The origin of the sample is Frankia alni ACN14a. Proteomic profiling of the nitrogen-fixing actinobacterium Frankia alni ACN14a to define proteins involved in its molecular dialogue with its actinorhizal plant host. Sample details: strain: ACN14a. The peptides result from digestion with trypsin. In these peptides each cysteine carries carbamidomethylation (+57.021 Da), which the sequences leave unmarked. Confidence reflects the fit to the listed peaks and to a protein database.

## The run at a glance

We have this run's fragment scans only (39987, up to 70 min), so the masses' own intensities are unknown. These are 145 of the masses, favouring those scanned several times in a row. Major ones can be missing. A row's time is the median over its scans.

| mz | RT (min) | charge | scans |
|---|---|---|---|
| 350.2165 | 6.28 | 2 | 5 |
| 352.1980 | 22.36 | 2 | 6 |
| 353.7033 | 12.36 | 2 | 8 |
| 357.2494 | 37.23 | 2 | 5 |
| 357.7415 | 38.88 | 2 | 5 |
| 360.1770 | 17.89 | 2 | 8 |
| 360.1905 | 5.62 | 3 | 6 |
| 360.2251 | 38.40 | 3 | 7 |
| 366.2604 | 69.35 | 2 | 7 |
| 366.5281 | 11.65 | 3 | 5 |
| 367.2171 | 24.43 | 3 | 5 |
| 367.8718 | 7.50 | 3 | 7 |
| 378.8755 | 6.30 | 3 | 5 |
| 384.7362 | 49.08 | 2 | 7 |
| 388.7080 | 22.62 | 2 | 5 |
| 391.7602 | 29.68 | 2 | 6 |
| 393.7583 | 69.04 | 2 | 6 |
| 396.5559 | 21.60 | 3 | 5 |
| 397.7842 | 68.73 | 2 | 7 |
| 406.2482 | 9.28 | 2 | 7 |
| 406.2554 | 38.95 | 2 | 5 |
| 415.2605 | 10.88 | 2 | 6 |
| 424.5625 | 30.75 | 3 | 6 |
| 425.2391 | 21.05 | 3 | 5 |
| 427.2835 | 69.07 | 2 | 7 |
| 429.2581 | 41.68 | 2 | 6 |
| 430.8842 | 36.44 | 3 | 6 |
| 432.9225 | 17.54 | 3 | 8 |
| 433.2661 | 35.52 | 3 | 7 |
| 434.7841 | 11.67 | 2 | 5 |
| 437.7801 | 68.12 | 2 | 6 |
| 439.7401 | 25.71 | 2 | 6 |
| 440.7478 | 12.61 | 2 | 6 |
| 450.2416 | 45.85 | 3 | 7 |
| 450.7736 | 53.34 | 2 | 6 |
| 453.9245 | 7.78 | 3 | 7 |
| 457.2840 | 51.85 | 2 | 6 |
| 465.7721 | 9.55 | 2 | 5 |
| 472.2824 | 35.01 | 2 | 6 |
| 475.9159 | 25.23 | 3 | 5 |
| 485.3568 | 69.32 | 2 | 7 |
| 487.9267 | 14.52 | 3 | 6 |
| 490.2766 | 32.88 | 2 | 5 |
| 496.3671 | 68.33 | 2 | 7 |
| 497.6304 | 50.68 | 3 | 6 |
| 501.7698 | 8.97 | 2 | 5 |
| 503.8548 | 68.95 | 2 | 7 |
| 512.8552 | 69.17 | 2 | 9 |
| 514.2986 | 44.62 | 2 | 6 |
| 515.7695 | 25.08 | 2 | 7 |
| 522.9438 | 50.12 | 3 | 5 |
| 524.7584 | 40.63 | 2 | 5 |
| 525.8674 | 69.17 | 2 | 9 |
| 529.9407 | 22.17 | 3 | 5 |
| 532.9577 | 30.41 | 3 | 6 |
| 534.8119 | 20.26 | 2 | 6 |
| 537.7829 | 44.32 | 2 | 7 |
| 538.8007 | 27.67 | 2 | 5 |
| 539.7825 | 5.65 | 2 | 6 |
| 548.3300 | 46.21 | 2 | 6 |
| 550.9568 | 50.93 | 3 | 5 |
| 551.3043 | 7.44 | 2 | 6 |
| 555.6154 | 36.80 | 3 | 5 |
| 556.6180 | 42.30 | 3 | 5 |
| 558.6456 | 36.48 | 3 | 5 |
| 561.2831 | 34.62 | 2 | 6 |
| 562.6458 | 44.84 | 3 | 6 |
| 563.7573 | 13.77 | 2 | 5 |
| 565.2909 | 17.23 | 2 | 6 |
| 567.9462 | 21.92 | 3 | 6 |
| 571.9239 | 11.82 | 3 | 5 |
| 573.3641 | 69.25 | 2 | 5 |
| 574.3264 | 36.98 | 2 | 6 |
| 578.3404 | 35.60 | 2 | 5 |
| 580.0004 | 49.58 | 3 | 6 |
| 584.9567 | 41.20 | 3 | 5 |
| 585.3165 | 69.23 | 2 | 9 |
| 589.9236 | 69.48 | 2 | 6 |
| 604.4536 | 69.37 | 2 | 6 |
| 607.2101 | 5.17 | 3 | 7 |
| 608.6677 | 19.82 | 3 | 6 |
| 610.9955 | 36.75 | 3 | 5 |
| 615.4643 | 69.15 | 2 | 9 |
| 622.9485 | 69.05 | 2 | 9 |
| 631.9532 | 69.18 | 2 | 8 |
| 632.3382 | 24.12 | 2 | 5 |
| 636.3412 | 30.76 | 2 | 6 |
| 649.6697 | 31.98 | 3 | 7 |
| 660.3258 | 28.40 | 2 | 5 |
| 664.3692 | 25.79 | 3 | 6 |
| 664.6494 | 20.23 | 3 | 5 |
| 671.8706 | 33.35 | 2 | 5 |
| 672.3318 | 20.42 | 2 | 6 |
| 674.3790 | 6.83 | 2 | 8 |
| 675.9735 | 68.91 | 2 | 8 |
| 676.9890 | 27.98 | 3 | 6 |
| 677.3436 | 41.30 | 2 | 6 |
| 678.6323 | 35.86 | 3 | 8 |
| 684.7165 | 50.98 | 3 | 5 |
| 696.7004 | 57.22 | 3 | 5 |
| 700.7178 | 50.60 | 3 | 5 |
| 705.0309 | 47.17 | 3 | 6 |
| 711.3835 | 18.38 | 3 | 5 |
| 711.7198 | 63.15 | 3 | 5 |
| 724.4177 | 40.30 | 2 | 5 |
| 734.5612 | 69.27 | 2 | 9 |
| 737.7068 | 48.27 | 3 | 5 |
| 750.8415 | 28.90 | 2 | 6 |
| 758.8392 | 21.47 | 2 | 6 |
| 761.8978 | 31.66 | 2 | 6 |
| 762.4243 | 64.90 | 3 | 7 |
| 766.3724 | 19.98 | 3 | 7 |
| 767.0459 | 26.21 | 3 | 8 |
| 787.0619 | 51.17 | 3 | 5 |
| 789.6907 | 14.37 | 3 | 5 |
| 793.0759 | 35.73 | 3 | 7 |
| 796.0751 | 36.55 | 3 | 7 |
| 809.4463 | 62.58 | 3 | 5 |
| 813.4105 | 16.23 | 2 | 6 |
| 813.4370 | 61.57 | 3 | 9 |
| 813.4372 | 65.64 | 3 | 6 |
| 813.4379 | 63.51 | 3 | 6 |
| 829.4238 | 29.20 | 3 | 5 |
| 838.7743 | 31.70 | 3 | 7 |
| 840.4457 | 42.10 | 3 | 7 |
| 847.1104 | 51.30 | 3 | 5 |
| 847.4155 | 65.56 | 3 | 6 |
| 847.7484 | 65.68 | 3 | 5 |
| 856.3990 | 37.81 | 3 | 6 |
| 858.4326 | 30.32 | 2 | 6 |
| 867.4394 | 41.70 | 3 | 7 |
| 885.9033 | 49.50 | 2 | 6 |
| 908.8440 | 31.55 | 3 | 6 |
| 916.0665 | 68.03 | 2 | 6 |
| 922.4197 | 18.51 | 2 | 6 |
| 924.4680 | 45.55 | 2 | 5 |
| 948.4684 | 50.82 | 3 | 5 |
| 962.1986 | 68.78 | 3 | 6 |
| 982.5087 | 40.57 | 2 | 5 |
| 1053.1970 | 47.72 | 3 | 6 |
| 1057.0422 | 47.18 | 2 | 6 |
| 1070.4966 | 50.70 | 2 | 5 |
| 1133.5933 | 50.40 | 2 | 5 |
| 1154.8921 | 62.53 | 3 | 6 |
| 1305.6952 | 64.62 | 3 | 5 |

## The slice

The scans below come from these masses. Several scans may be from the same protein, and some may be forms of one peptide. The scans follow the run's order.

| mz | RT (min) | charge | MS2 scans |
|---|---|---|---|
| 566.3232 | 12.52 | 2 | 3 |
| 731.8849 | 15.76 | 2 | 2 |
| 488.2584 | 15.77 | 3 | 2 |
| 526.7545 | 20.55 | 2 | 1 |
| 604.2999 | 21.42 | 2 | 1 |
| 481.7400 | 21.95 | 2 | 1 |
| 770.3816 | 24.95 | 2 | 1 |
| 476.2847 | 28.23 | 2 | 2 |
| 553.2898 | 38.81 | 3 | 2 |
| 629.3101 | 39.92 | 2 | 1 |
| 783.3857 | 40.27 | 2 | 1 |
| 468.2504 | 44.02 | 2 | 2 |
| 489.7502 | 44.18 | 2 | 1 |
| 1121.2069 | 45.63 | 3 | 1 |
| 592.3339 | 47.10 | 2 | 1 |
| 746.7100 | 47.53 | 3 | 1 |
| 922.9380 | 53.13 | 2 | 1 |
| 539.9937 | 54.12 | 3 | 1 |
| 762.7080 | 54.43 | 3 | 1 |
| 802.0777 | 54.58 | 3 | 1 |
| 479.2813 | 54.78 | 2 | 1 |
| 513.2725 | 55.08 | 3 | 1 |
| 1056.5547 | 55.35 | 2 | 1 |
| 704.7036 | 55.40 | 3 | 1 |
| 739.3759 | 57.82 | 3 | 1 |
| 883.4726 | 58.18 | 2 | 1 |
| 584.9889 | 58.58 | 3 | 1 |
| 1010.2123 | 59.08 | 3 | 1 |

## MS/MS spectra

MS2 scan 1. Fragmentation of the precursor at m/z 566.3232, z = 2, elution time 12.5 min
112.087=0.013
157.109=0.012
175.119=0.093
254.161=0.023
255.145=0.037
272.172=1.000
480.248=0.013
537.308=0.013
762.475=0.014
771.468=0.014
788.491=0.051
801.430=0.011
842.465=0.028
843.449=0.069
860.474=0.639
Identified fragments: {"immonium R-NH3": 112.087, "y1-H2O+": 157.109, "y1+": 175.119, "b2+": 254.161, "y2-NH3+": 255.145, "y2+": 272.172, "b8-H2O+": 842.465, "b8-NH3+": 843.449, "b8+": 860.474}
Sequences that fit:
1. RPAHALVDPR | 90%

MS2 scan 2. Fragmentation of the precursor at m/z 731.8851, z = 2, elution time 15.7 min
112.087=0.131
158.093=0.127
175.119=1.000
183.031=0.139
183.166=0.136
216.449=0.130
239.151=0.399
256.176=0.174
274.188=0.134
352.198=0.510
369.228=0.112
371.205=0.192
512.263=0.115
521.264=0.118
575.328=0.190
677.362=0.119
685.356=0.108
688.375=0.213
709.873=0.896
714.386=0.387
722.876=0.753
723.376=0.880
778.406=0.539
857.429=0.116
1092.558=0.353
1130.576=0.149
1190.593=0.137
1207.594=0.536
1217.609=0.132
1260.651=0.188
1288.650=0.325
Identified fragments: {"immonium R-NH3": 112.087, "y1-NH3+": 158.093, "y1+": 175.119, "b2-NH3+": 239.151, "b2+": 256.176, "b3+": 371.205, "b10-H2O++": 521.264, "y7+": 677.362, "b6+": 685.356, "p-H2O++": 722.876, "p-NH3++": 723.376, "y8+": 778.406, "y11+": 1092.558, "b11+": 1130.576, "y12+": 1207.594, "b12+": 1217.609, "a13+": 1260.651, "b13+": 1288.650}
Sequences that fit:
1. VRDNSITATTASAR | 99%

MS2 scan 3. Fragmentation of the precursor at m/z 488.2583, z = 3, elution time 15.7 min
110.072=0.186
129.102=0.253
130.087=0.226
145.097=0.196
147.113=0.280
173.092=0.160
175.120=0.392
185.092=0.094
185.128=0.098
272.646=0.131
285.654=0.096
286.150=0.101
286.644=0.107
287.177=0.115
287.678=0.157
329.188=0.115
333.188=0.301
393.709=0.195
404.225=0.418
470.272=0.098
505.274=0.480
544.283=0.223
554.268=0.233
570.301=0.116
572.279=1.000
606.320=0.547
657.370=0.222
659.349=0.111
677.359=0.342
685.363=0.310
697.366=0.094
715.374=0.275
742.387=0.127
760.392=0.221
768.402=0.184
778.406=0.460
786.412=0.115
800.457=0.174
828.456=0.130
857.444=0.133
Same neutral mass as scan 2, in a different charge state and at about the same time. Recurring here: that scan's b6+, y1+, y7+ and y8+.
Identified fragments: {"TA-CO internal": 145.097, "TA internal": 173.092, "y1+": 175.120, "b5++": 286.644, "y3+": 333.188, "b7++": 393.709, "y4+": 404.225, "y5+": 505.274, "a5+": 544.283, "b5-H2O+": 554.268, "b5+": 572.279, "y6+": 606.320, "a6+": 657.370, "y7-H2O+": 659.349, "y7+": 677.359, "b6+": 685.363, "y8-H2O+": 760.392, "b7-H2O+": 768.402, "y8+": 778.406, "b7+": 786.412, "b8+": 857.444}
Sequences that fit:
1. VRDNSITATTASAR | 99%

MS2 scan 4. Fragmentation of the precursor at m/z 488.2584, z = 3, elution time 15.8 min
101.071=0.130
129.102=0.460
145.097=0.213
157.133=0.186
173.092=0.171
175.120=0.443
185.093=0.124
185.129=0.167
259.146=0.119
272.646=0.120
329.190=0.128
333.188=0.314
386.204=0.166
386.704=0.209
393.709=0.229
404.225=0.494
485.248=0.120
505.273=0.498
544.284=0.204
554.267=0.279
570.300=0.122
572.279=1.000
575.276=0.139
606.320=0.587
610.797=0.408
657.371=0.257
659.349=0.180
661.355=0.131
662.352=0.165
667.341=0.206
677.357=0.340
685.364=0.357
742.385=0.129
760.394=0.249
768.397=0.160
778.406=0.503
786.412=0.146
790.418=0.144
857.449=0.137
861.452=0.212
Same precursor as scan 3 and at about the same time. The peaks in common include that scan's b8+, y1+, y3+, y4+, y5+, y6+, y7+ and y8+.
Identified fragments: {"TA-CO internal": 145.097, "TA internal": 173.092, "y1+": 175.120, "y3+": 333.188, "b7++": 393.709, "y4+": 404.225, "b4+": 485.248, "y5+": 505.273, "a5+": 544.284, "b5-H2O+": 554.267, "b5+": 572.279, "y6+": 606.320, "a6+": 657.371, "y7-H2O+": 659.349, "y7+": 677.357, "b6+": 685.364, "y8-H2O+": 760.394, "b7-H2O+": 768.397, "y8+": 778.406, "b7+": 786.412, "b8+": 857.449}
Sequences that fit:
1. VRDNSITATTASAR | 99%

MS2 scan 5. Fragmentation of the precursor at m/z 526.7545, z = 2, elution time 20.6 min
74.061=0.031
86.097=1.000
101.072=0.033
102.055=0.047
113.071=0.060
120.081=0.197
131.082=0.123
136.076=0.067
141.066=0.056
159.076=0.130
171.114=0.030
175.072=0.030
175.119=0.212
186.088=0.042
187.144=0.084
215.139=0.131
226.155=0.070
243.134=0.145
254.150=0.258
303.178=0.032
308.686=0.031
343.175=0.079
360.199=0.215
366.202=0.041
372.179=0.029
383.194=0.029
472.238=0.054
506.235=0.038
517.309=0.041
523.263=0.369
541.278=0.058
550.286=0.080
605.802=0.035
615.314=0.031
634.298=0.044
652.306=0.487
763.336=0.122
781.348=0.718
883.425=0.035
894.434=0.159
Identified fragments: {"immonium T": 74.061, "immonium L/I": 86.097, "immonium Q": 101.072, "immonium E": 102.055, "a2+": 131.082, "immonium Y": 136.076, "b2-H2O+": 141.066, "b2+": 159.076, "y1+": 175.119, "GQ internal": 186.088, "TI-CO internal": 187.144, "TI internal": 215.139, "IE internal": 243.134, "b3-H2O+": 254.150, "y2+": 303.178, "y3-NH3+": 343.175, "y3+": 360.199, "IEE internal": 372.179, "b4-H2O+": 383.194, "y4-NH3+": 506.235, "y4+": 523.263, "y5-H2O+": 634.298, "y5+": 652.306, "y6-H2O+": 763.336, "y6+": 781.348, "y7+": 894.434}
Sequences that fit:
1. GTIEEYGQR | 99%

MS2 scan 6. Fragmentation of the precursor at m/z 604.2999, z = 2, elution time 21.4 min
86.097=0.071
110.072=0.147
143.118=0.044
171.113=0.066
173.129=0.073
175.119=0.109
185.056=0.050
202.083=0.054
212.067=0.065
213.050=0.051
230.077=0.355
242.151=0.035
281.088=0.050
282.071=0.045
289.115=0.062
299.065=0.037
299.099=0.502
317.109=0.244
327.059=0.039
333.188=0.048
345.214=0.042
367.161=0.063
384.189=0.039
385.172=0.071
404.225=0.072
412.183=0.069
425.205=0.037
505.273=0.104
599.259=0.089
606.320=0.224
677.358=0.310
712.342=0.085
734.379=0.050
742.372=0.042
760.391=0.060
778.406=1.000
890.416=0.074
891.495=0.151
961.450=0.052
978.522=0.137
Against scan 3, this peptide measures about 255.17 Da lighter. Shared peaks include that scan's y1+, y3+, y4+, y5+, y6+, y7+ and y8+. Shifted by that mass: that scan's b5+ to 317.109 (b3+ here).
Identified fragments: {"immonium L/I": 86.097, "y1+": 175.119, "a2+": 202.083, "b2-H2O+": 212.067, "b2-NH3+": 213.050, "b2+": 230.077, "a3+": 289.115, "b3-H2O+": 299.099, "b3+": 317.109, "y3+": 333.188, "y4+": 404.225, "b4-H2O+": 412.183, "y5+": 505.273, "y6+": 606.320, "y7+": 677.358, "y8-H2O+": 760.391, "y8+": 778.406, "y9+": 891.495, "y10+": 978.522}
Sequences that fit:
1. DNSITATTASAR | 99%
Likely co-fragmented peptide: ARGFTQNDAHIYCTR [z=3] - y4+ 599.259, y5+ 712.342, b8+ 890.416, b9+ 961.450

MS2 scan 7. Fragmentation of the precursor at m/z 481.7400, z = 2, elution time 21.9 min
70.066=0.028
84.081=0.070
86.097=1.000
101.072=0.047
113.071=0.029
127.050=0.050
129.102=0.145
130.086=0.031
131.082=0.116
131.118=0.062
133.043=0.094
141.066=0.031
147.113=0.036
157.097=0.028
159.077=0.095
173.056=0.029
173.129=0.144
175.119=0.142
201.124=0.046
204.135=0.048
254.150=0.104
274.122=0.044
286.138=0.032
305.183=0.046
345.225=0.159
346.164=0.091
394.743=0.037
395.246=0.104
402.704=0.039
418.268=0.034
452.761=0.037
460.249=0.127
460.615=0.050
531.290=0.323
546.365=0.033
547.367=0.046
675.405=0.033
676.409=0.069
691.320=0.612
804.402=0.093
Identified fragments: {"immonium L/I": 86.097, "a2+": 131.082, "immonium C(cam)": 133.043, "b2-H2O+": 141.066, "b2+": 159.077, "SI-CO internal": 173.129, "y1+": 175.119, "SI internal": 201.124, "b3-H2O+": 254.150, "IC internal": 274.122, "y3+": 345.225, "y6++": 346.164, "y7++": 402.704, "y4+": 460.249, "y5+": 531.290, "y6+": 691.320, "y7+": 804.402}
Sequences that fit:
1. ASICADAVR | 99%
Likely co-fragmented peptide: GDLEKLTGK [z=2] - y1+ 147.113, b2+ 173.056, y2+ 204.135, b3+ 286.138, y3+ 305.183, y4+ 418.268, y5+ 546.365, y6+ 675.405

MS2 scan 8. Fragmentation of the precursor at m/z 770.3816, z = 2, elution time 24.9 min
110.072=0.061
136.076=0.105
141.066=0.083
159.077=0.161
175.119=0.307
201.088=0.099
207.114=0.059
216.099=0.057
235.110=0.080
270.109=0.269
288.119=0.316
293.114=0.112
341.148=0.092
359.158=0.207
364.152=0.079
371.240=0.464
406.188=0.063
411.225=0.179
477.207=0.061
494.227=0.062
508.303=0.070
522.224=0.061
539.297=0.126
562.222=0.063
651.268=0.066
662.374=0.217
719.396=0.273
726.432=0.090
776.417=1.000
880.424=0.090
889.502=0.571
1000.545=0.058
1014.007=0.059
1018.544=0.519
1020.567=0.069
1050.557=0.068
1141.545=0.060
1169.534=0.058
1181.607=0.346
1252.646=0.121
Identified fragments: {"immonium H": 110.072, "immonium Y": 136.076, "b2-H2O+": 141.066, "b2+": 159.077, "y1+": 175.119, "EA internal": 201.088, "AY-CO internal": 207.114, "AY internal": 235.110, "b3-H2O+": 270.109, "b3+": 288.119, "YE internal": 293.114, "b4-H2O+": 341.148, "b4+": 359.158, "EAY internal": 364.152, "y3+": 371.240, "a5+": 494.227, "y4+": 508.303, "b5+": 522.224, "b6+": 651.268, "y6+": 662.374, "y7+": 719.396, "y8+": 776.417, "y9+": 889.502, "y10+": 1018.544, "b12+": 1169.534, "y11+": 1181.607, "y12+": 1252.646}
Sequences that fit:
1. ASEAYELGGPGHPVR | 99%

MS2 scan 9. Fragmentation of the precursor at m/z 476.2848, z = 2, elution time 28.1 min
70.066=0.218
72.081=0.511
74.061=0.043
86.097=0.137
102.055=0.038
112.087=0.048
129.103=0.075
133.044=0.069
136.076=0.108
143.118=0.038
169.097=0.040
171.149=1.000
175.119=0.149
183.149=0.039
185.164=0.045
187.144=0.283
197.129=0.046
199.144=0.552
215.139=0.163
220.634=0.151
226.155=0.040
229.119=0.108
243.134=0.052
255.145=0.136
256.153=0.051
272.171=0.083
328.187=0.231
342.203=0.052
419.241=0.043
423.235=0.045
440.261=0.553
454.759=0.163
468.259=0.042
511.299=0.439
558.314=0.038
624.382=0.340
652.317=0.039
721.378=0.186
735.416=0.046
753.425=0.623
Identified fragments: {"immonium P": 70.066, "immonium V": 72.081, "immonium L/I": 86.097, "immonium E": 102.055, "immonium R-NH3": 112.087, "AP internal": 169.097, "a2+": 171.149, "y1+": 175.119, "b2+": 199.144, "EI-CO internal": 215.139, "y4++": 220.634, "VE internal": 229.119, "EI internal": 243.134, "y2-NH3+": 255.145, "y5++": 256.153, "y2+": 272.171, "b3+": 328.187, "VEI internal": 342.203, "y4-NH3+": 423.235, "y4+": 440.261, "y5+": 511.299, "y6+": 624.382, "y7-H2O+": 735.416, "y7+": 753.425}
Sequences that fit:
1. VVEIAPAPR | 99%

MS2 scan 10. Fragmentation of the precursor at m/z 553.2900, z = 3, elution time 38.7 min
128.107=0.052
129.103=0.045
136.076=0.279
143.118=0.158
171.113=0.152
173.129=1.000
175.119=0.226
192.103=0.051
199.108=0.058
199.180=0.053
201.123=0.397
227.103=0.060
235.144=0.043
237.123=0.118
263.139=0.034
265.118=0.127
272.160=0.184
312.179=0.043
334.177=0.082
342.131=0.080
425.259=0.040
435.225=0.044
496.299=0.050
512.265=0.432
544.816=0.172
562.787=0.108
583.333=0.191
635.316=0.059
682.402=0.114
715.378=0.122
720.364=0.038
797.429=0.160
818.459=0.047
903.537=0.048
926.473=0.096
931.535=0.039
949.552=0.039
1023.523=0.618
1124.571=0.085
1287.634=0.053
Identified fragments: {"immonium Y": 136.076, "VA-CO internal": 143.118, "VA internal": 171.113, "a2+": 173.129, "y1+": 175.119, "TP internal": 199.108, "b2+": 201.123, "PE internal": 227.103, "VY-CO internal": 235.144, "YT-CO internal": 237.123, "VY internal": 263.139, "YT internal": 265.118, "b3+": 272.160, "y2+": 312.179, "AVY internal": 334.177, "PED internal": 342.131, "y3+": 425.259, "AVYT internal": 435.225, "y4+": 496.299, "y9++": 512.265, "y10++": 562.787, "y5+": 583.333, "y11-H2O++": 635.316, "y6+": 682.402, "y13-H2O++": 720.364, "y7+": 797.429, "y8+": 926.473, "y9+": 1023.523, "y10+": 1124.571, "y11+": 1287.634}
Sequences that fit:
1. TVAVYTPEDVSALHR | 99%

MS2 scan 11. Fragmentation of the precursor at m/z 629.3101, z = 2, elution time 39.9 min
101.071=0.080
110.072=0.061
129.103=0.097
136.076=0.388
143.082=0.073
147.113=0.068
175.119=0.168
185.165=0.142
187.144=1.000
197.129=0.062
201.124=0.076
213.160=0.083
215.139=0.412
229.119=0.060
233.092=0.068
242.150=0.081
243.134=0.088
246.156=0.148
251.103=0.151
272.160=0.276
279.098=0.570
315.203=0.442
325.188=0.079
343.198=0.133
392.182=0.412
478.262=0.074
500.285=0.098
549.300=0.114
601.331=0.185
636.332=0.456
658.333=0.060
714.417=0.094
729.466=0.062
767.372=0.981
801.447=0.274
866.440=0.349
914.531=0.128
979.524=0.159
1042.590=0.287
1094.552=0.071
Identified fragments: {"immonium Y": 136.076, "y1+": 175.119, "LV-CO internal": 185.165, "DL-CO internal": 201.124, "LV internal": 213.160, "DL internal": 229.119, "a2+": 251.103, "b2+": 279.098, "b3+": 392.182, "y4+": 478.262, "y5+": 549.300, "y6+": 636.332, "y7+": 767.372, "y8+": 866.440, "y9+": 979.524, "y10+": 1094.552}
Sequences that fit:
1. YDLVMSATTTR | 99%
Likely co-fragmented peptide: TLGALSITGQPAK [z=2] - y1+ 147.113, b2+ 215.139, b3+ 272.160, y3+ 315.203, b4+ 343.198, y5+ 500.285, y6+ 601.331, y7+ 714.417, y8+ 801.447, y9+ 914.531, y11+ 1042.590

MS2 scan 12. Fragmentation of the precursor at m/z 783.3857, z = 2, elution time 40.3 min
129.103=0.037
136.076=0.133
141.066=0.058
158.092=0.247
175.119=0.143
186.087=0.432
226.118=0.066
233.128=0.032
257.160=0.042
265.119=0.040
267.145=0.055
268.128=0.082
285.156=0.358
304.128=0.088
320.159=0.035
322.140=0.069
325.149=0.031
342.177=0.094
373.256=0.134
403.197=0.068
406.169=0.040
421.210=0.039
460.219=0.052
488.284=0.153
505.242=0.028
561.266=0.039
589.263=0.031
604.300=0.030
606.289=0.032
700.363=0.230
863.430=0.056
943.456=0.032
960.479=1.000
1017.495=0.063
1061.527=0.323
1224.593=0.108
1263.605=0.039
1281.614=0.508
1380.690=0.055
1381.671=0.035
Identified fragments: {"immonium Y": 136.076, "a2+": 158.092, "y1+": 175.119, "b2+": 186.087, "a3+": 257.160, "YT internal": 265.119, "b3-H2O+": 267.145, "b3-NH3+": 268.128, "b3+": 285.156, "GYT-H2O internal": 304.128, "VGY internal": 320.159, "GYT internal": 322.140, "b4-NH3+": 325.149, "b4+": 342.177, "y3+": 373.256, "VGYT internal": 421.210, "y4+": 488.284, "b5+": 505.242, "b6-NH3+": 589.263, "b6+": 606.289, "y6+": 700.363, "y7+": 863.430, "y8-NH3+": 943.456, "y8+": 960.479, "y9+": 1061.527, "y10+": 1224.593, "y11-H2O+": 1263.605, "y11+": 1281.614, "y12+": 1380.690}
Sequences that fit:
1. NAVGYTPYPDDVVR | 99%

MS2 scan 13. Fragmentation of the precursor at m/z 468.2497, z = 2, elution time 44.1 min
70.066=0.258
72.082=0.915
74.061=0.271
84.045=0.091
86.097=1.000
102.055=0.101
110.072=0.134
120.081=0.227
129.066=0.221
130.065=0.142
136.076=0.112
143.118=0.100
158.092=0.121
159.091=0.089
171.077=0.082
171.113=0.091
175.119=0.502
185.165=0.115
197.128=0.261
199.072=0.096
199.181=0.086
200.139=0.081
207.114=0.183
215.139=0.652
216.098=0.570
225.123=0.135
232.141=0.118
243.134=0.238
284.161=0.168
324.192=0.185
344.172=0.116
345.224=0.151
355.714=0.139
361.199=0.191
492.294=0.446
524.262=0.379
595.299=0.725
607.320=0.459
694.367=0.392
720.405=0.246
Identified fragments: {"a1+": 74.061, "immonium L/I": 86.097, "immonium F": 120.081, "y1-NH3+": 158.092, "y1+": 175.119, "b2-NH3+": 199.072, "b2+": 216.098, "y2+": 232.141, "y3+": 345.224, "y4+": 492.294, "y5+": 607.320, "y6+": 720.405}
Sequences that fit:
1. TNIDFLGR | 99%

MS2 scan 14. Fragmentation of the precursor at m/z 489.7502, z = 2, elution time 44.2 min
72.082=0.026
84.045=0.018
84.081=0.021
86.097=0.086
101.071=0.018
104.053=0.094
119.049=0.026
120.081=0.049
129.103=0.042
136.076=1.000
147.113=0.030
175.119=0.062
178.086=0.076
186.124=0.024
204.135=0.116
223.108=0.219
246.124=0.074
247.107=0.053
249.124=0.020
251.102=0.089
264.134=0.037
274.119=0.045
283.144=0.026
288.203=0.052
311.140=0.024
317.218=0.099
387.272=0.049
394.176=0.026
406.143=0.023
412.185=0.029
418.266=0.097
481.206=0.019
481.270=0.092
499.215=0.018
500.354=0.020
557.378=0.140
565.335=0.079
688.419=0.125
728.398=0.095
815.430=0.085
Identified fragments: {"immonium K-NH3": 84.081, "immonium L/I": 86.097, "immonium F": 120.081, "y1-H2O+": 129.103, "immonium Y": 136.076, "y1+": 147.113, "y2-H2O+": 186.124, "y2+": 204.135, "a2+": 223.108, "FT internal": 249.124, "b2+": 251.102, "YF-CO internal": 283.144, "YF internal": 311.140, "y3+": 317.218, "YFT-H2O internal": 394.176, "YFT internal": 412.185, "y4+": 418.266, "y5+": 565.335, "y6+": 728.398, "y7+": 815.430}
Sequences that fit:
1. YSYFTLGK | 99%
Likely co-fragmented peptide: QYMGLLVR [z=2] - y1+ 175.119, y3+ 387.272, y4+ 500.354, y5+ 557.378, y6+ 688.419

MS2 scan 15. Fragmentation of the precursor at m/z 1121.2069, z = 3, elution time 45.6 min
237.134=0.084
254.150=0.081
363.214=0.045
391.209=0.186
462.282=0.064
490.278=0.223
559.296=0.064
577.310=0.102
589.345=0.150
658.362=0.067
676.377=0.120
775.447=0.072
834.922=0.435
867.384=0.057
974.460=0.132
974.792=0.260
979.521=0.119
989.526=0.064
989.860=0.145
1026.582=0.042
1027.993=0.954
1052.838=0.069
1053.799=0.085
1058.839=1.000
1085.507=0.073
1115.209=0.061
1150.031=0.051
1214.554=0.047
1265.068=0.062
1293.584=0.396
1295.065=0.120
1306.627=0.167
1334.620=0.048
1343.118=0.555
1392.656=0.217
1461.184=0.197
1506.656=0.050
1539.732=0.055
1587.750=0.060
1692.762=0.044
Identified fragments: {"VH internal": 237.134, "VPG internal": 254.150, "ARY internal": 391.209, "PGVHV internal": 490.278, "b6-H2O+": 559.296, "b6+": 577.310, "PGVHVV internal": 589.345, "b7-H2O+": 658.362, "b7+": 676.377, "b8+": 775.447, "y15++": 834.922, "b20++": 974.460, "y9+": 979.521, "y19++": 1027.993, "y30+++": 1058.839, "y20++": 1085.507, "y21++": 1150.031, "y22++": 1214.554, "y23++": 1265.068, "y24++": 1293.584, "b13+": 1306.627, "y25++": 1343.118, "y26++": 1392.656, "y27++": 1461.184, "y30++": 1587.750, "b17+": 1692.762}
Sequences that fit:
1. SVPGVHVVGTEEDPSSDSPARYDLVMSATTTR selected as M+1 | 90%

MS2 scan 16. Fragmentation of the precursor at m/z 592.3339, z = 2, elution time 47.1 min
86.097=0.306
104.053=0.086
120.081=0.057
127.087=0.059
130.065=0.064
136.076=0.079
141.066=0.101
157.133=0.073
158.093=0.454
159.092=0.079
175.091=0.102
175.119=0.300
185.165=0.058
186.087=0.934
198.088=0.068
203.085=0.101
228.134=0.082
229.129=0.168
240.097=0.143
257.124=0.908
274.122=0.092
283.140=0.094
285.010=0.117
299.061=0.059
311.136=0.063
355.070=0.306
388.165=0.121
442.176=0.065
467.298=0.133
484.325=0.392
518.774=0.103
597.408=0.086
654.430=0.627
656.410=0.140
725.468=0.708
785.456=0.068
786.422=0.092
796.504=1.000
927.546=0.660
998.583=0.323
Identified fragments: {"immonium L/I": 86.097, "immonium M": 104.053, "a2+": 158.093, "AM-CO internal": 175.091, "y1+": 175.119, "b2+": 186.087, "AM internal": 203.085, "a3+": 229.129, "b3-NH3+": 240.097, "b3+": 257.124, "AAM internal": 274.122, "b4+": 388.165, "b5-NH3+": 442.176, "y4-NH3+": 467.298, "y4+": 484.325, "y5+": 597.408, "y6+": 654.430, "y7+": 725.468, "y8+": 796.504, "y9+": 927.546, "y10+": 998.583}
Sequences that fit:
1. NAAMAAGLPVLR | 99%

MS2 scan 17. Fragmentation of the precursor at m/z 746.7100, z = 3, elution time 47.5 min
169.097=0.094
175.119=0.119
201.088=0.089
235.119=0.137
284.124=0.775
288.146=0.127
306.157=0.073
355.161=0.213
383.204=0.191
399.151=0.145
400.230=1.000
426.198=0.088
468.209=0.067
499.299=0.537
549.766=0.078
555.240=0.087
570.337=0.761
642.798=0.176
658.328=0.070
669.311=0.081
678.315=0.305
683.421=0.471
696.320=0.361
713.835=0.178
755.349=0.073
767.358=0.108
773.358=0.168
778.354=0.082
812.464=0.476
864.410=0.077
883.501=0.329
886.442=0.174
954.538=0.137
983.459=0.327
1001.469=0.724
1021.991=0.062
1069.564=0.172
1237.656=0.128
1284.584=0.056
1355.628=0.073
Identified fragments: {"PA internal": 169.097, "y1+": 175.119, "AE internal": 201.088, "b2+": 235.119, "DPA internal": 284.124, "b3-H2O+": 288.146, "b3+": 306.157, "PADA internal": 355.161, "y4-NH3+": 383.204, "DPAD internal": 399.151, "y4+": 400.230, "PADAA internal": 426.198, "PPSAD internal": 468.209, "y5+": 499.299, "b11++": 549.766, "PADAAE internal": 555.240, "y6+": 570.337, "b13++": 642.798, "b7+": 658.328, "b14-H2O++": 669.311, "b14++": 678.315, "y7+": 683.421, "b15++": 713.835, "b8-H2O+": 755.349, "b8+": 773.358, "b16++": 778.354, "y8+": 812.464, "y9+": 883.501, "b9+": 886.442, "y10+": 954.538, "b10-H2O+": 983.459, "b10+": 1001.469, "y11+": 1069.564, "y13+": 1237.656, "b13+": 1284.584, "b14+": 1355.628}
Sequences that fit:
1. HPAPPSADLDPADAAELAVPGAR | 99%

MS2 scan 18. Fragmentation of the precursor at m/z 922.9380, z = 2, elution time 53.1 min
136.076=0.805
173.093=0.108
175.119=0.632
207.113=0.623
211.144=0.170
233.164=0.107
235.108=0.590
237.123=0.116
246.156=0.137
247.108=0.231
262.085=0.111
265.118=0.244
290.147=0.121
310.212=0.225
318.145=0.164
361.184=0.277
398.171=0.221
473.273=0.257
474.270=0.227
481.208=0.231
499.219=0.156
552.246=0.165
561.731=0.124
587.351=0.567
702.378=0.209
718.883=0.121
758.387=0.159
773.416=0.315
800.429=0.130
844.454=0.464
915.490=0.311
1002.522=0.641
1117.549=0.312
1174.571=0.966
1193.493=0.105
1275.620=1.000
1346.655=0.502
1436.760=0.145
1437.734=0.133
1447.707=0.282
Identified fragments: {"immonium Y": 136.076, "TA internal": 173.093, "y1+": 175.119, "a2+": 207.113, "b2+": 235.108, "YT-CO internal": 237.123, "YT-H2O internal": 247.108, "YT internal": 265.118, "y2+": 290.147, "y3+": 361.184, "b3+": 398.171, "y4+": 474.270, "b4-H2O+": 481.208, "b4+": 499.219, "b5-H2O+": 552.246, "y5+": 587.351, "y6+": 702.378, "y7+": 773.416, "y8+": 844.454, "y9+": 915.490, "y10+": 1002.522, "y11+": 1117.549, "y12+": 1174.571, "y13+": 1275.620, "y14+": 1346.655, "y15+": 1447.707}
Sequences that fit:
1. SFYTATGDSAAADLLADR | 99%

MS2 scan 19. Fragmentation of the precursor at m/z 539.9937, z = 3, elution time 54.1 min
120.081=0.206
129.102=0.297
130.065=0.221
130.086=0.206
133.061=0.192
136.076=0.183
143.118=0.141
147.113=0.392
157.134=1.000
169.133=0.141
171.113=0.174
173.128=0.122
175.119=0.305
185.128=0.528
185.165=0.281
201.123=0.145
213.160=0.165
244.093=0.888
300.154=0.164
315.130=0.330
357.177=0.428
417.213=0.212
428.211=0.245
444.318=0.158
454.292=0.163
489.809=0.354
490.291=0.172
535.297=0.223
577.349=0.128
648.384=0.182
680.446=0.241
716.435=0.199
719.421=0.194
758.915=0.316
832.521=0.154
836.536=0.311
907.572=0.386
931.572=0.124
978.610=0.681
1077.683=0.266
Identified fragments: {"y1-H2O+": 129.102, "y1-NH3+": 130.086, "VA-CO internal": 143.118, "y1+": 147.113, "a2+": 157.134, "VA internal": 171.113, "b2+": 185.128, "LV-CO internal": 185.165, "LV internal": 213.160, "DQ internal": 244.093, "b3+": 300.154, "ADQ internal": 315.130, "DQL internal": 357.177, "b4+": 428.211, "y4+": 444.318, "y9++": 454.292, "y10++": 489.809, "y6+": 680.446, "y8+": 836.536, "y9+": 907.572, "y10+": 978.610, "y11+": 1077.683}
Sequences that fit:
1. LADQLVAAGVHVLAIK | 99%

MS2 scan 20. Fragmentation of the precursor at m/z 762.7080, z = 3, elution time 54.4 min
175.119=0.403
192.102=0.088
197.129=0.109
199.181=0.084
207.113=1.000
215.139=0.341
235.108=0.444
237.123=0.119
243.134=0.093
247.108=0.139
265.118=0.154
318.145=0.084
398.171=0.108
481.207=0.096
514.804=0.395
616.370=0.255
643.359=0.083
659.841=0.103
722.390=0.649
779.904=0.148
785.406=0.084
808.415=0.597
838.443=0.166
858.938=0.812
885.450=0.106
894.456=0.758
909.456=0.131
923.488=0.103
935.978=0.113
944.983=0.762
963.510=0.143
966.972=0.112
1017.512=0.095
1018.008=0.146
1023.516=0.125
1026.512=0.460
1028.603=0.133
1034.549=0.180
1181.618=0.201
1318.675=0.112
Compared with scan 18, the neutral mass is about 441.24 Da heavier. The peaks in common include scan 18's b2+, b3+ and y1+. Shifted by that mass: scan 18's y5+ to 1028.603 (y8+ here).
Identified fragments: {"y1+": 175.119, "a2+": 207.113, "b2+": 235.108, "YT-CO internal": 237.123, "YT-H2O internal": 247.108, "YT internal": 265.118, "b3+": 398.171, "b4-H2O+": 481.207, "y8++": 514.804, "y4+": 616.370, "y11++": 643.359, "y13++": 722.390, "y14++": 779.904, "y6-NH3+": 785.406, "y15++": 808.415, "y16++": 858.938, "y17-H2O++": 885.450, "y17++": 894.456, "y18-H2O++": 935.978, "y18++": 944.983, "y19-H2O++": 1017.512, "y19-NH3++": 1018.008, "y19++": 1026.512, "y8+": 1028.603}
Sequences that fit:
1. SFYTATGDSAAADLLADRWVR | 99%
Likely co-fragmented peptide: EILDGVEDVHFASLTSSDVVR [z=3] - b2+ 243.134, y9+ 963.510, y10+ 1034.549, y11+ 1181.618, y12+ 1318.675

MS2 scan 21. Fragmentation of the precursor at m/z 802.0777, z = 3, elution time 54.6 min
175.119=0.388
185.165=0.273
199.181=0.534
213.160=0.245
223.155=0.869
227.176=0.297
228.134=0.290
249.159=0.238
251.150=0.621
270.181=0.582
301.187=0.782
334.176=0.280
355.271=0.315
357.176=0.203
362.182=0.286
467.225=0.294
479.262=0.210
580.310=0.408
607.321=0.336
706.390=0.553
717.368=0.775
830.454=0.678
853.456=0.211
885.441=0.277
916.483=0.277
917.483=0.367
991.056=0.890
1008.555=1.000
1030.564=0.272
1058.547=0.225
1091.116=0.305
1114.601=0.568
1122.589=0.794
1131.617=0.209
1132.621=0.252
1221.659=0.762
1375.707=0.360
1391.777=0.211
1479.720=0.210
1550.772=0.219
Identified fragments: {"y1+": 175.119, "a2+": 223.155, "b2+": 251.150, "EVQ internal": 357.176, "b3-H2O+": 362.182, "y3+": 467.225, "b4+": 479.262, "y4+": 580.310, "b5+": 607.321, "b6+": 706.390, "y5+": 717.368, "y6+": 830.454, "b7+": 853.456, "y9+": 1114.601, "y12+": 1479.720, "y13+": 1550.772}
Sequences that fit:
1. HIEVQVFADSYGNIIHLYER selected as M+1 | 99%

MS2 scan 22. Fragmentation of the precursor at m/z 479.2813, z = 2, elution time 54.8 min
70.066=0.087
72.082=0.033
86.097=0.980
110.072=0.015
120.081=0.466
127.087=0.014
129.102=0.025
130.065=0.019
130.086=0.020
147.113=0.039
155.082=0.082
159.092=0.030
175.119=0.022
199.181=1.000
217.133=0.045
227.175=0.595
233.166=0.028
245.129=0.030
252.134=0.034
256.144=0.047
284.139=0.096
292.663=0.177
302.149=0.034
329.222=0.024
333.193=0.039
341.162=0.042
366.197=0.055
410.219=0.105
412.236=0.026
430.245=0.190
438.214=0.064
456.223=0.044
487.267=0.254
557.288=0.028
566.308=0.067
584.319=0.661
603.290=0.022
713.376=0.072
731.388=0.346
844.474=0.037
Identified fragments: {"immonium P": 70.066, "immonium L/I": 86.097, "immonium F": 120.081, "PG-CO internal": 127.087, "y1-H2O+": 129.102, "y1-NH3+": 130.086, "y1+": 147.113, "PG internal": 155.082, "immonium W": 159.092, "a2+": 199.181, "FP-CO internal": 217.133, "b2+": 227.175, "FP internal": 245.129, "PGP internal": 252.134, "PW-CO internal": 256.144, "PW internal": 284.139, "y5++": 292.663, "FPG internal": 302.149, "y2+": 333.193, "GPW internal": 341.162, "y6++": 366.197, "y3-H2O+": 412.236, "y3+": 430.245, "PGPW internal": 438.214, "y4+": 487.267, "y5+": 584.319, "y6+": 731.388, "y7+": 844.474}
Sequences that fit:
1. LLFPGPWK | 99%

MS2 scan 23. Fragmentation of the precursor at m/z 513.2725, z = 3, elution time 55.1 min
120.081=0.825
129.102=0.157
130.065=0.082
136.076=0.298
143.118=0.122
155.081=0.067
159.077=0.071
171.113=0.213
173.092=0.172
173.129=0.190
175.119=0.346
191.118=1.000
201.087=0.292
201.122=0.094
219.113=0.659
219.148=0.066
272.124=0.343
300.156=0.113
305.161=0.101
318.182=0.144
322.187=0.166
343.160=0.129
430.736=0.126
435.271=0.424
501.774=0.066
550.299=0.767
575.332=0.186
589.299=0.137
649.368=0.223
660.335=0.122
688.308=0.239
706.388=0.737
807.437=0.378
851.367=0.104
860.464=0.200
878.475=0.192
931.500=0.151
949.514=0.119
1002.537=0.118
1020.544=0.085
Identified fragments: {"immonium F": 120.081, "VA-CO internal": 143.118, "AT-H2O internal": 155.081, "TG internal": 159.077, "VA internal": 171.113, "AT internal": 173.092, "y1+": 175.119, "a2+": 191.118, "AE internal": 201.087, "b2+": 219.113, "AEA internal": 272.124, "VAE internal": 300.156, "y2-NH3+": 305.161, "b3+": 318.182, "y2+": 322.187, "AEAA internal": 343.160, "y8-H2O++": 430.736, "y3+": 435.271, "y10-H2O++": 501.774, "y4+": 550.299, "b6+": 589.299, "y5+": 649.368, "b7+": 660.335, "y6+": 706.388, "y7+": 807.437, "y8-H2O+": 860.464, "y8+": 878.475, "y9-H2O+": 931.500, "y9+": 949.514, "y10-H2O+": 1002.537, "y10+": 1020.544}
Sequences that fit:
1. AFVAEAAATGVDIFR | 99%

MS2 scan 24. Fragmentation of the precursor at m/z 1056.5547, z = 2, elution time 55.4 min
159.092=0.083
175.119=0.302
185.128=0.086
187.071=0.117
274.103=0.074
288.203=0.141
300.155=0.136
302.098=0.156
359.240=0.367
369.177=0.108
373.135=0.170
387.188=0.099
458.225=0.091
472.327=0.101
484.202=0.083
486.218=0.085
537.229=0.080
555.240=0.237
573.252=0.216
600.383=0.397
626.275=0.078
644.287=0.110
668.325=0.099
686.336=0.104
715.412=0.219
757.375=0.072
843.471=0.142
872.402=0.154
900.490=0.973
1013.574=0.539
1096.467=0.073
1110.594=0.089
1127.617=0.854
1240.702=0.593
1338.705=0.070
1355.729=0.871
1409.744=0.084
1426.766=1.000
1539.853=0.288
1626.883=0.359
Identified fragments: {"y1+": 175.119, "b2+": 185.128, "AD internal": 187.071, "GES internal": 274.103, "y2+": 288.203, "b3+": 300.155, "DGE internal": 302.098, "y3+": 359.240, "ADGE internal": 373.135, "GESL internal": 387.188, "a5+": 458.225, "y4+": 472.327, "b5+": 486.218, "b6-H2O+": 555.240, "b6+": 573.252, "y5+": 600.383, "b7-H2O+": 668.325, "b7+": 686.336, "y6+": 715.412, "b8+": 757.375, "y7+": 843.471, "b9+": 872.402, "y8+": 900.490, "y9+": 1013.574, "y10-NH3+": 1110.594, "y10+": 1127.617, "y11+": 1240.702, "y12-NH3+": 1338.705, "y12+": 1355.729, "y13-NH3+": 1409.744, "y13+": 1426.766, "y14+": 1539.853, "y15+": 1626.883}
Sequences that fit:
1. IADGESLADLNLGQDQIALR | 99%

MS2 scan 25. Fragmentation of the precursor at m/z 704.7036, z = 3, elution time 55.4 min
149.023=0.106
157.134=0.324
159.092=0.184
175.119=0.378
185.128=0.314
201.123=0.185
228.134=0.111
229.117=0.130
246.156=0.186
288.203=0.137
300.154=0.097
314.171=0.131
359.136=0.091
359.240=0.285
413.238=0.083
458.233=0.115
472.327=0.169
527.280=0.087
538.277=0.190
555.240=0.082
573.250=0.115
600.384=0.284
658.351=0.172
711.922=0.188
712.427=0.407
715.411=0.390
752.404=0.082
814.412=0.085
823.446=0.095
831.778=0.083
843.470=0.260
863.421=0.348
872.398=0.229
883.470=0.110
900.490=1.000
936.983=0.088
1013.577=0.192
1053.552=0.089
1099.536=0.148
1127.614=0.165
Same neutral mass as scan 24, in a different charge state and at about the same time. The peaks in common include scan 24's y3+, y4+, y5+, y6+, y7+, y8+, y9+ and y10+.
Identified fragments: {"a2+": 157.134, "y1+": 175.119, "b2+": 185.128, "SL internal": 201.123, "LN internal": 228.134, "DL internal": 229.117, "y2+": 288.203, "b3+": 300.154, "y3+": 359.240, "y7-H2O++": 413.238, "y4+": 472.327, "b6-H2O+": 555.240, "b6+": 573.250, "y5+": 600.384, "y6+": 715.411, "y7+": 843.470, "b9+": 872.398, "y8-NH3+": 883.470, "y8+": 900.490, "y9+": 1013.577, "b11+": 1099.536, "y10+": 1127.614}
Sequences that fit:
1. IADGESLADLNLGQDQIALR | 99%

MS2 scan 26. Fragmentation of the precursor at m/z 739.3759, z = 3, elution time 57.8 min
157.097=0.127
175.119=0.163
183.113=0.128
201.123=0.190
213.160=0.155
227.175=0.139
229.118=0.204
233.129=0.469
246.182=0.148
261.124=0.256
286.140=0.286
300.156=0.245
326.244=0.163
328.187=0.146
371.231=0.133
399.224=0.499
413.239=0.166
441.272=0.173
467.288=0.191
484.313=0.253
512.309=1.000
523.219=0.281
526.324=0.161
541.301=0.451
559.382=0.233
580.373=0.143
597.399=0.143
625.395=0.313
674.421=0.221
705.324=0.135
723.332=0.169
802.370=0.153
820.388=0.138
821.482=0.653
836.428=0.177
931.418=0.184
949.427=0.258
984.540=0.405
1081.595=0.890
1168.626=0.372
Identified fragments: {"a2+": 201.123, "LV internal": 213.160, "LL internal": 227.175, "b2+": 229.118, "PY-CO internal": 233.129, "y2+": 246.182, "PY internal": 261.124, "b3+": 286.140, "AEV internal": 300.156, "LLV internal": 326.244, "PYFD internal": 523.219, "y9++": 541.301, "y5+": 559.382, "PYFDSL internal": 723.332, "b9-H2O+": 802.370, "b9+": 820.388, "y7+": 821.482, "b10-H2O+": 931.418, "b10+": 949.427, "y8+": 984.540, "y9+": 1081.595, "y10+": 1168.626}
Sequences that fit:
1. LDGATYAGAEVSPYFDSLLVK | 99%

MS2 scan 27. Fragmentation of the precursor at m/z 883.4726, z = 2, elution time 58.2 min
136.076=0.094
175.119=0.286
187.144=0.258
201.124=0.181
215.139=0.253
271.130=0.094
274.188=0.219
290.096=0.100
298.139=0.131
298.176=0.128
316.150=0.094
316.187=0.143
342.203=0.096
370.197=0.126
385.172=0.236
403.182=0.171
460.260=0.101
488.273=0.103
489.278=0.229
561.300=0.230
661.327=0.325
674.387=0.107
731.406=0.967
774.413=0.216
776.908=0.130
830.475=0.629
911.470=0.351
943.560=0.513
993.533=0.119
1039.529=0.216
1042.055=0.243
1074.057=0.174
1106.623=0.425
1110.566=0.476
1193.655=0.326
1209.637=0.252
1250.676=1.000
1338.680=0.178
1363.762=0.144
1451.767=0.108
Identified fragments: {"immonium Y": 136.076, "y1+": 175.119, "LT-CO internal": 187.144, "b2+": 201.124, "LT internal": 215.139, "y2+": 274.188, "SDS internal": 290.096, "b3-H2O+": 298.139, "b3+": 316.150, "b4-H2O+": 385.172, "b4+": 403.182, "y5+": 561.300, "y6+": 674.387, "y7+": 731.406, "y15-H2O++": 774.413, "y8+": 830.475, "y9+": 943.560, "y10+": 1106.623, "y11+": 1193.655, "y12+": 1250.676, "y13+": 1363.762}
Sequences that fit:
1. LSDSLGSYLVGLTGEVR | 99%

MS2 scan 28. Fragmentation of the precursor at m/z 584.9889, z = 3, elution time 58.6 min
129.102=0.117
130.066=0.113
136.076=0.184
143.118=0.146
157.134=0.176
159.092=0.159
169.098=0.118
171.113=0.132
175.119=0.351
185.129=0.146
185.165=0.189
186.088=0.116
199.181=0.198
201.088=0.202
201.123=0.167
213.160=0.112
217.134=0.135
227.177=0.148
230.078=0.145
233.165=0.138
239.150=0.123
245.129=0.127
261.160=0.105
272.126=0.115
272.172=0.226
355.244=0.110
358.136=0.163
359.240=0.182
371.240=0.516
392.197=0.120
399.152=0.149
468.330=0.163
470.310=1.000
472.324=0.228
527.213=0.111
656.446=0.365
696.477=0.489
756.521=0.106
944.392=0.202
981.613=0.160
Identified fragments: {"b2+": 186.088, "VGD internal": 272.126, "y2+": 272.172, "VVR internal": 355.244, "b4+": 358.136, "y3+": 371.240, "LVVR internal": 468.330, "y4+": 470.310, "b6-NH3+": 527.213, "y6+": 696.477, "b10+": 944.392, "y9+": 981.613}
Sequences that fit:
1. ANGDSVEVGDLLLVVRP | 99%

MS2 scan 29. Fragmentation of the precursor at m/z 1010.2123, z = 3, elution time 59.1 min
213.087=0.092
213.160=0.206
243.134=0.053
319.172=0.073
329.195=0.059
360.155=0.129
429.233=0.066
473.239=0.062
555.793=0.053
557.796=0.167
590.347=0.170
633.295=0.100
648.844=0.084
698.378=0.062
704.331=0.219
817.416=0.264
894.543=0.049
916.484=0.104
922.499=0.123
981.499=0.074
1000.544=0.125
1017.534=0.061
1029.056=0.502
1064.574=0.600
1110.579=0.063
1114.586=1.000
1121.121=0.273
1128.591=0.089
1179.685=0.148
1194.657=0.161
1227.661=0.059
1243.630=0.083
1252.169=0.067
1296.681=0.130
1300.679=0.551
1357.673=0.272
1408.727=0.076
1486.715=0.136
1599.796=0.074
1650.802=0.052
Identified fragments: {"DP internal": 213.087, "b2+": 213.160, "EL internal": 243.134, "y3+": 329.195, "PDF internal": 360.155, "b4+": 429.233, "PDFL internal": 473.239, "y10++": 590.347, "y8+": 894.543, "y16++": 922.499, "y18++": 1000.544, "y19++": 1029.056, "y20++": 1064.574, "y21++": 1121.121, "y10+": 1179.685, "y22++": 1194.657, "y23++": 1252.169, "y24++": 1300.679, "y26++": 1408.727}
Sequences that fit:
1. VLTDPDFLAGGVTTSFIDERPELLLPGR | 90%

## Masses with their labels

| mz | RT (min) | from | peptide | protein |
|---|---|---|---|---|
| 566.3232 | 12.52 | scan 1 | RPAHALVDPR | Pyruvate carboxylase (Q0RSV0) |
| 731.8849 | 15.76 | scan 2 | VRDNSITATTASAR | Pyruvate carboxylase (Q0RSV0) |
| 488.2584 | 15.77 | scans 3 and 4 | VRDNSITATTASAR | Pyruvate carboxylase (Q0RSV0) |
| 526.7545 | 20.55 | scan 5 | GTIEEYGQR | Lipoprotein (Q0RH27) |
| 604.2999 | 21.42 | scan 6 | DNSITATTASAR | Pyruvate carboxylase (Q0RSV0) |
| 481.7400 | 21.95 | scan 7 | ASICADAVR | Pyruvate carboxylase (Q0RSV0) |
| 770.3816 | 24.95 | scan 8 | ASEAYELGGPGHPVR | Pyruvate carboxylase (Q0RSV0) |
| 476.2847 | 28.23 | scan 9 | VVEIAPAPR | Pyruvate carboxylase (Q0RSV0) |
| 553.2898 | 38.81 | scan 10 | TVAVYTPEDVSALHR | Pyruvate carboxylase (Q0RSV0) |
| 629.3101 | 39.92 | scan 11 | YDLVMSATTTR | Lipoprotein (Q0RH27) |
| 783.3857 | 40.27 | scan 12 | NAVGYTPYPDDVVR | Pyruvate carboxylase (Q0RSV0) |
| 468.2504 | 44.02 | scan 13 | TNIDFLGR | Pyruvate carboxylase (Q0RSV0) |
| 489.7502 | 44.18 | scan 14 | YSYFTLGK | Lipoprotein (Q0RH27) |
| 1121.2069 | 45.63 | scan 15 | SVPGVHVVGTEEDPSSDSPARYDLVMSATTTR selected as M+1 | Lipoprotein (Q0RH27) |
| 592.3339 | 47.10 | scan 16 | NAAMAAGLPVLR | Pyruvate carboxylase (Q0RSV0) |
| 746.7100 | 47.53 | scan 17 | HPAPPSADLDPADAAELAVPGAR | Pyruvate carboxylase (Q0RSV0) |
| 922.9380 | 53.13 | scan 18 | SFYTATGDSAAADLLADR | Lipoprotein (Q0RH27) |
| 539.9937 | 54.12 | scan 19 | LADQLVAAGVHVLAIK | Pyruvate carboxylase (Q0RSV0) |
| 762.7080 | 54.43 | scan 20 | SFYTATGDSAAADLLADRWVR | Lipoprotein (Q0RH27) |
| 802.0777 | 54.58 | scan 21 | HIEVQVFADSYGNIIHLYER selected as M+1 | Pyruvate carboxylase (Q0RSV0) |
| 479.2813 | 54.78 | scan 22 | LLFPGPWK | Pyruvate carboxylase (Q0RSV0) |
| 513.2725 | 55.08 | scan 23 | AFVAEAAATGVDIFR | Pyruvate carboxylase (Q0RSV0) |
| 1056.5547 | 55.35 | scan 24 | IADGESLADLNLGQDQIALR | Pyruvate carboxylase (Q0RSV0) |
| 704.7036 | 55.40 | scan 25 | IADGESLADLNLGQDQIALR | Pyruvate carboxylase (Q0RSV0) |
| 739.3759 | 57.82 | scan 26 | LDGATYAGAEVSPYFDSLLVK | Pyruvate carboxylase (Q0RSV0) |
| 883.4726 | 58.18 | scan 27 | LSDSLGSYLVGLTGEVR | Lipoprotein (Q0RH27) |
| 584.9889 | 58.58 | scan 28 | ANGDSVEVGDLLLVVRP | Pyruvate carboxylase (Q0RSV0) |
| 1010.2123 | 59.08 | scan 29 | VLTDPDFLAGGVTTSFIDERPELLLPGR | Pyruvate carboxylase (Q0RSV0) |

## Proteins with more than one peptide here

- Scans 1, 2, 3, 4, 6, 7, 8, 9, 10, 12, 13, 16, 17, 19, 21, 22, 23, 24, 25, 26, 28 and 29: 19 peptides of Pyruvate carboxylase (FRAAL0680, Q0RSV0). These scans cover residues 37-51, 54-68, 131-142, 217-236, 247-255, 262-270, 324-343, 380-400, 429-464, 486-495, 652-680, 732-747, 975-997, 1005-1012, 1083-1096 and 1156-1172 of its 1172 residues.
- Scans 5, 11, 14, 15, 18, 20 and 27: 7 peptides of Lipoprotein (FRAAL4565, Q0RH27). These scans cover residues 62-102, 119-139 and 148-172 of its 239 residues.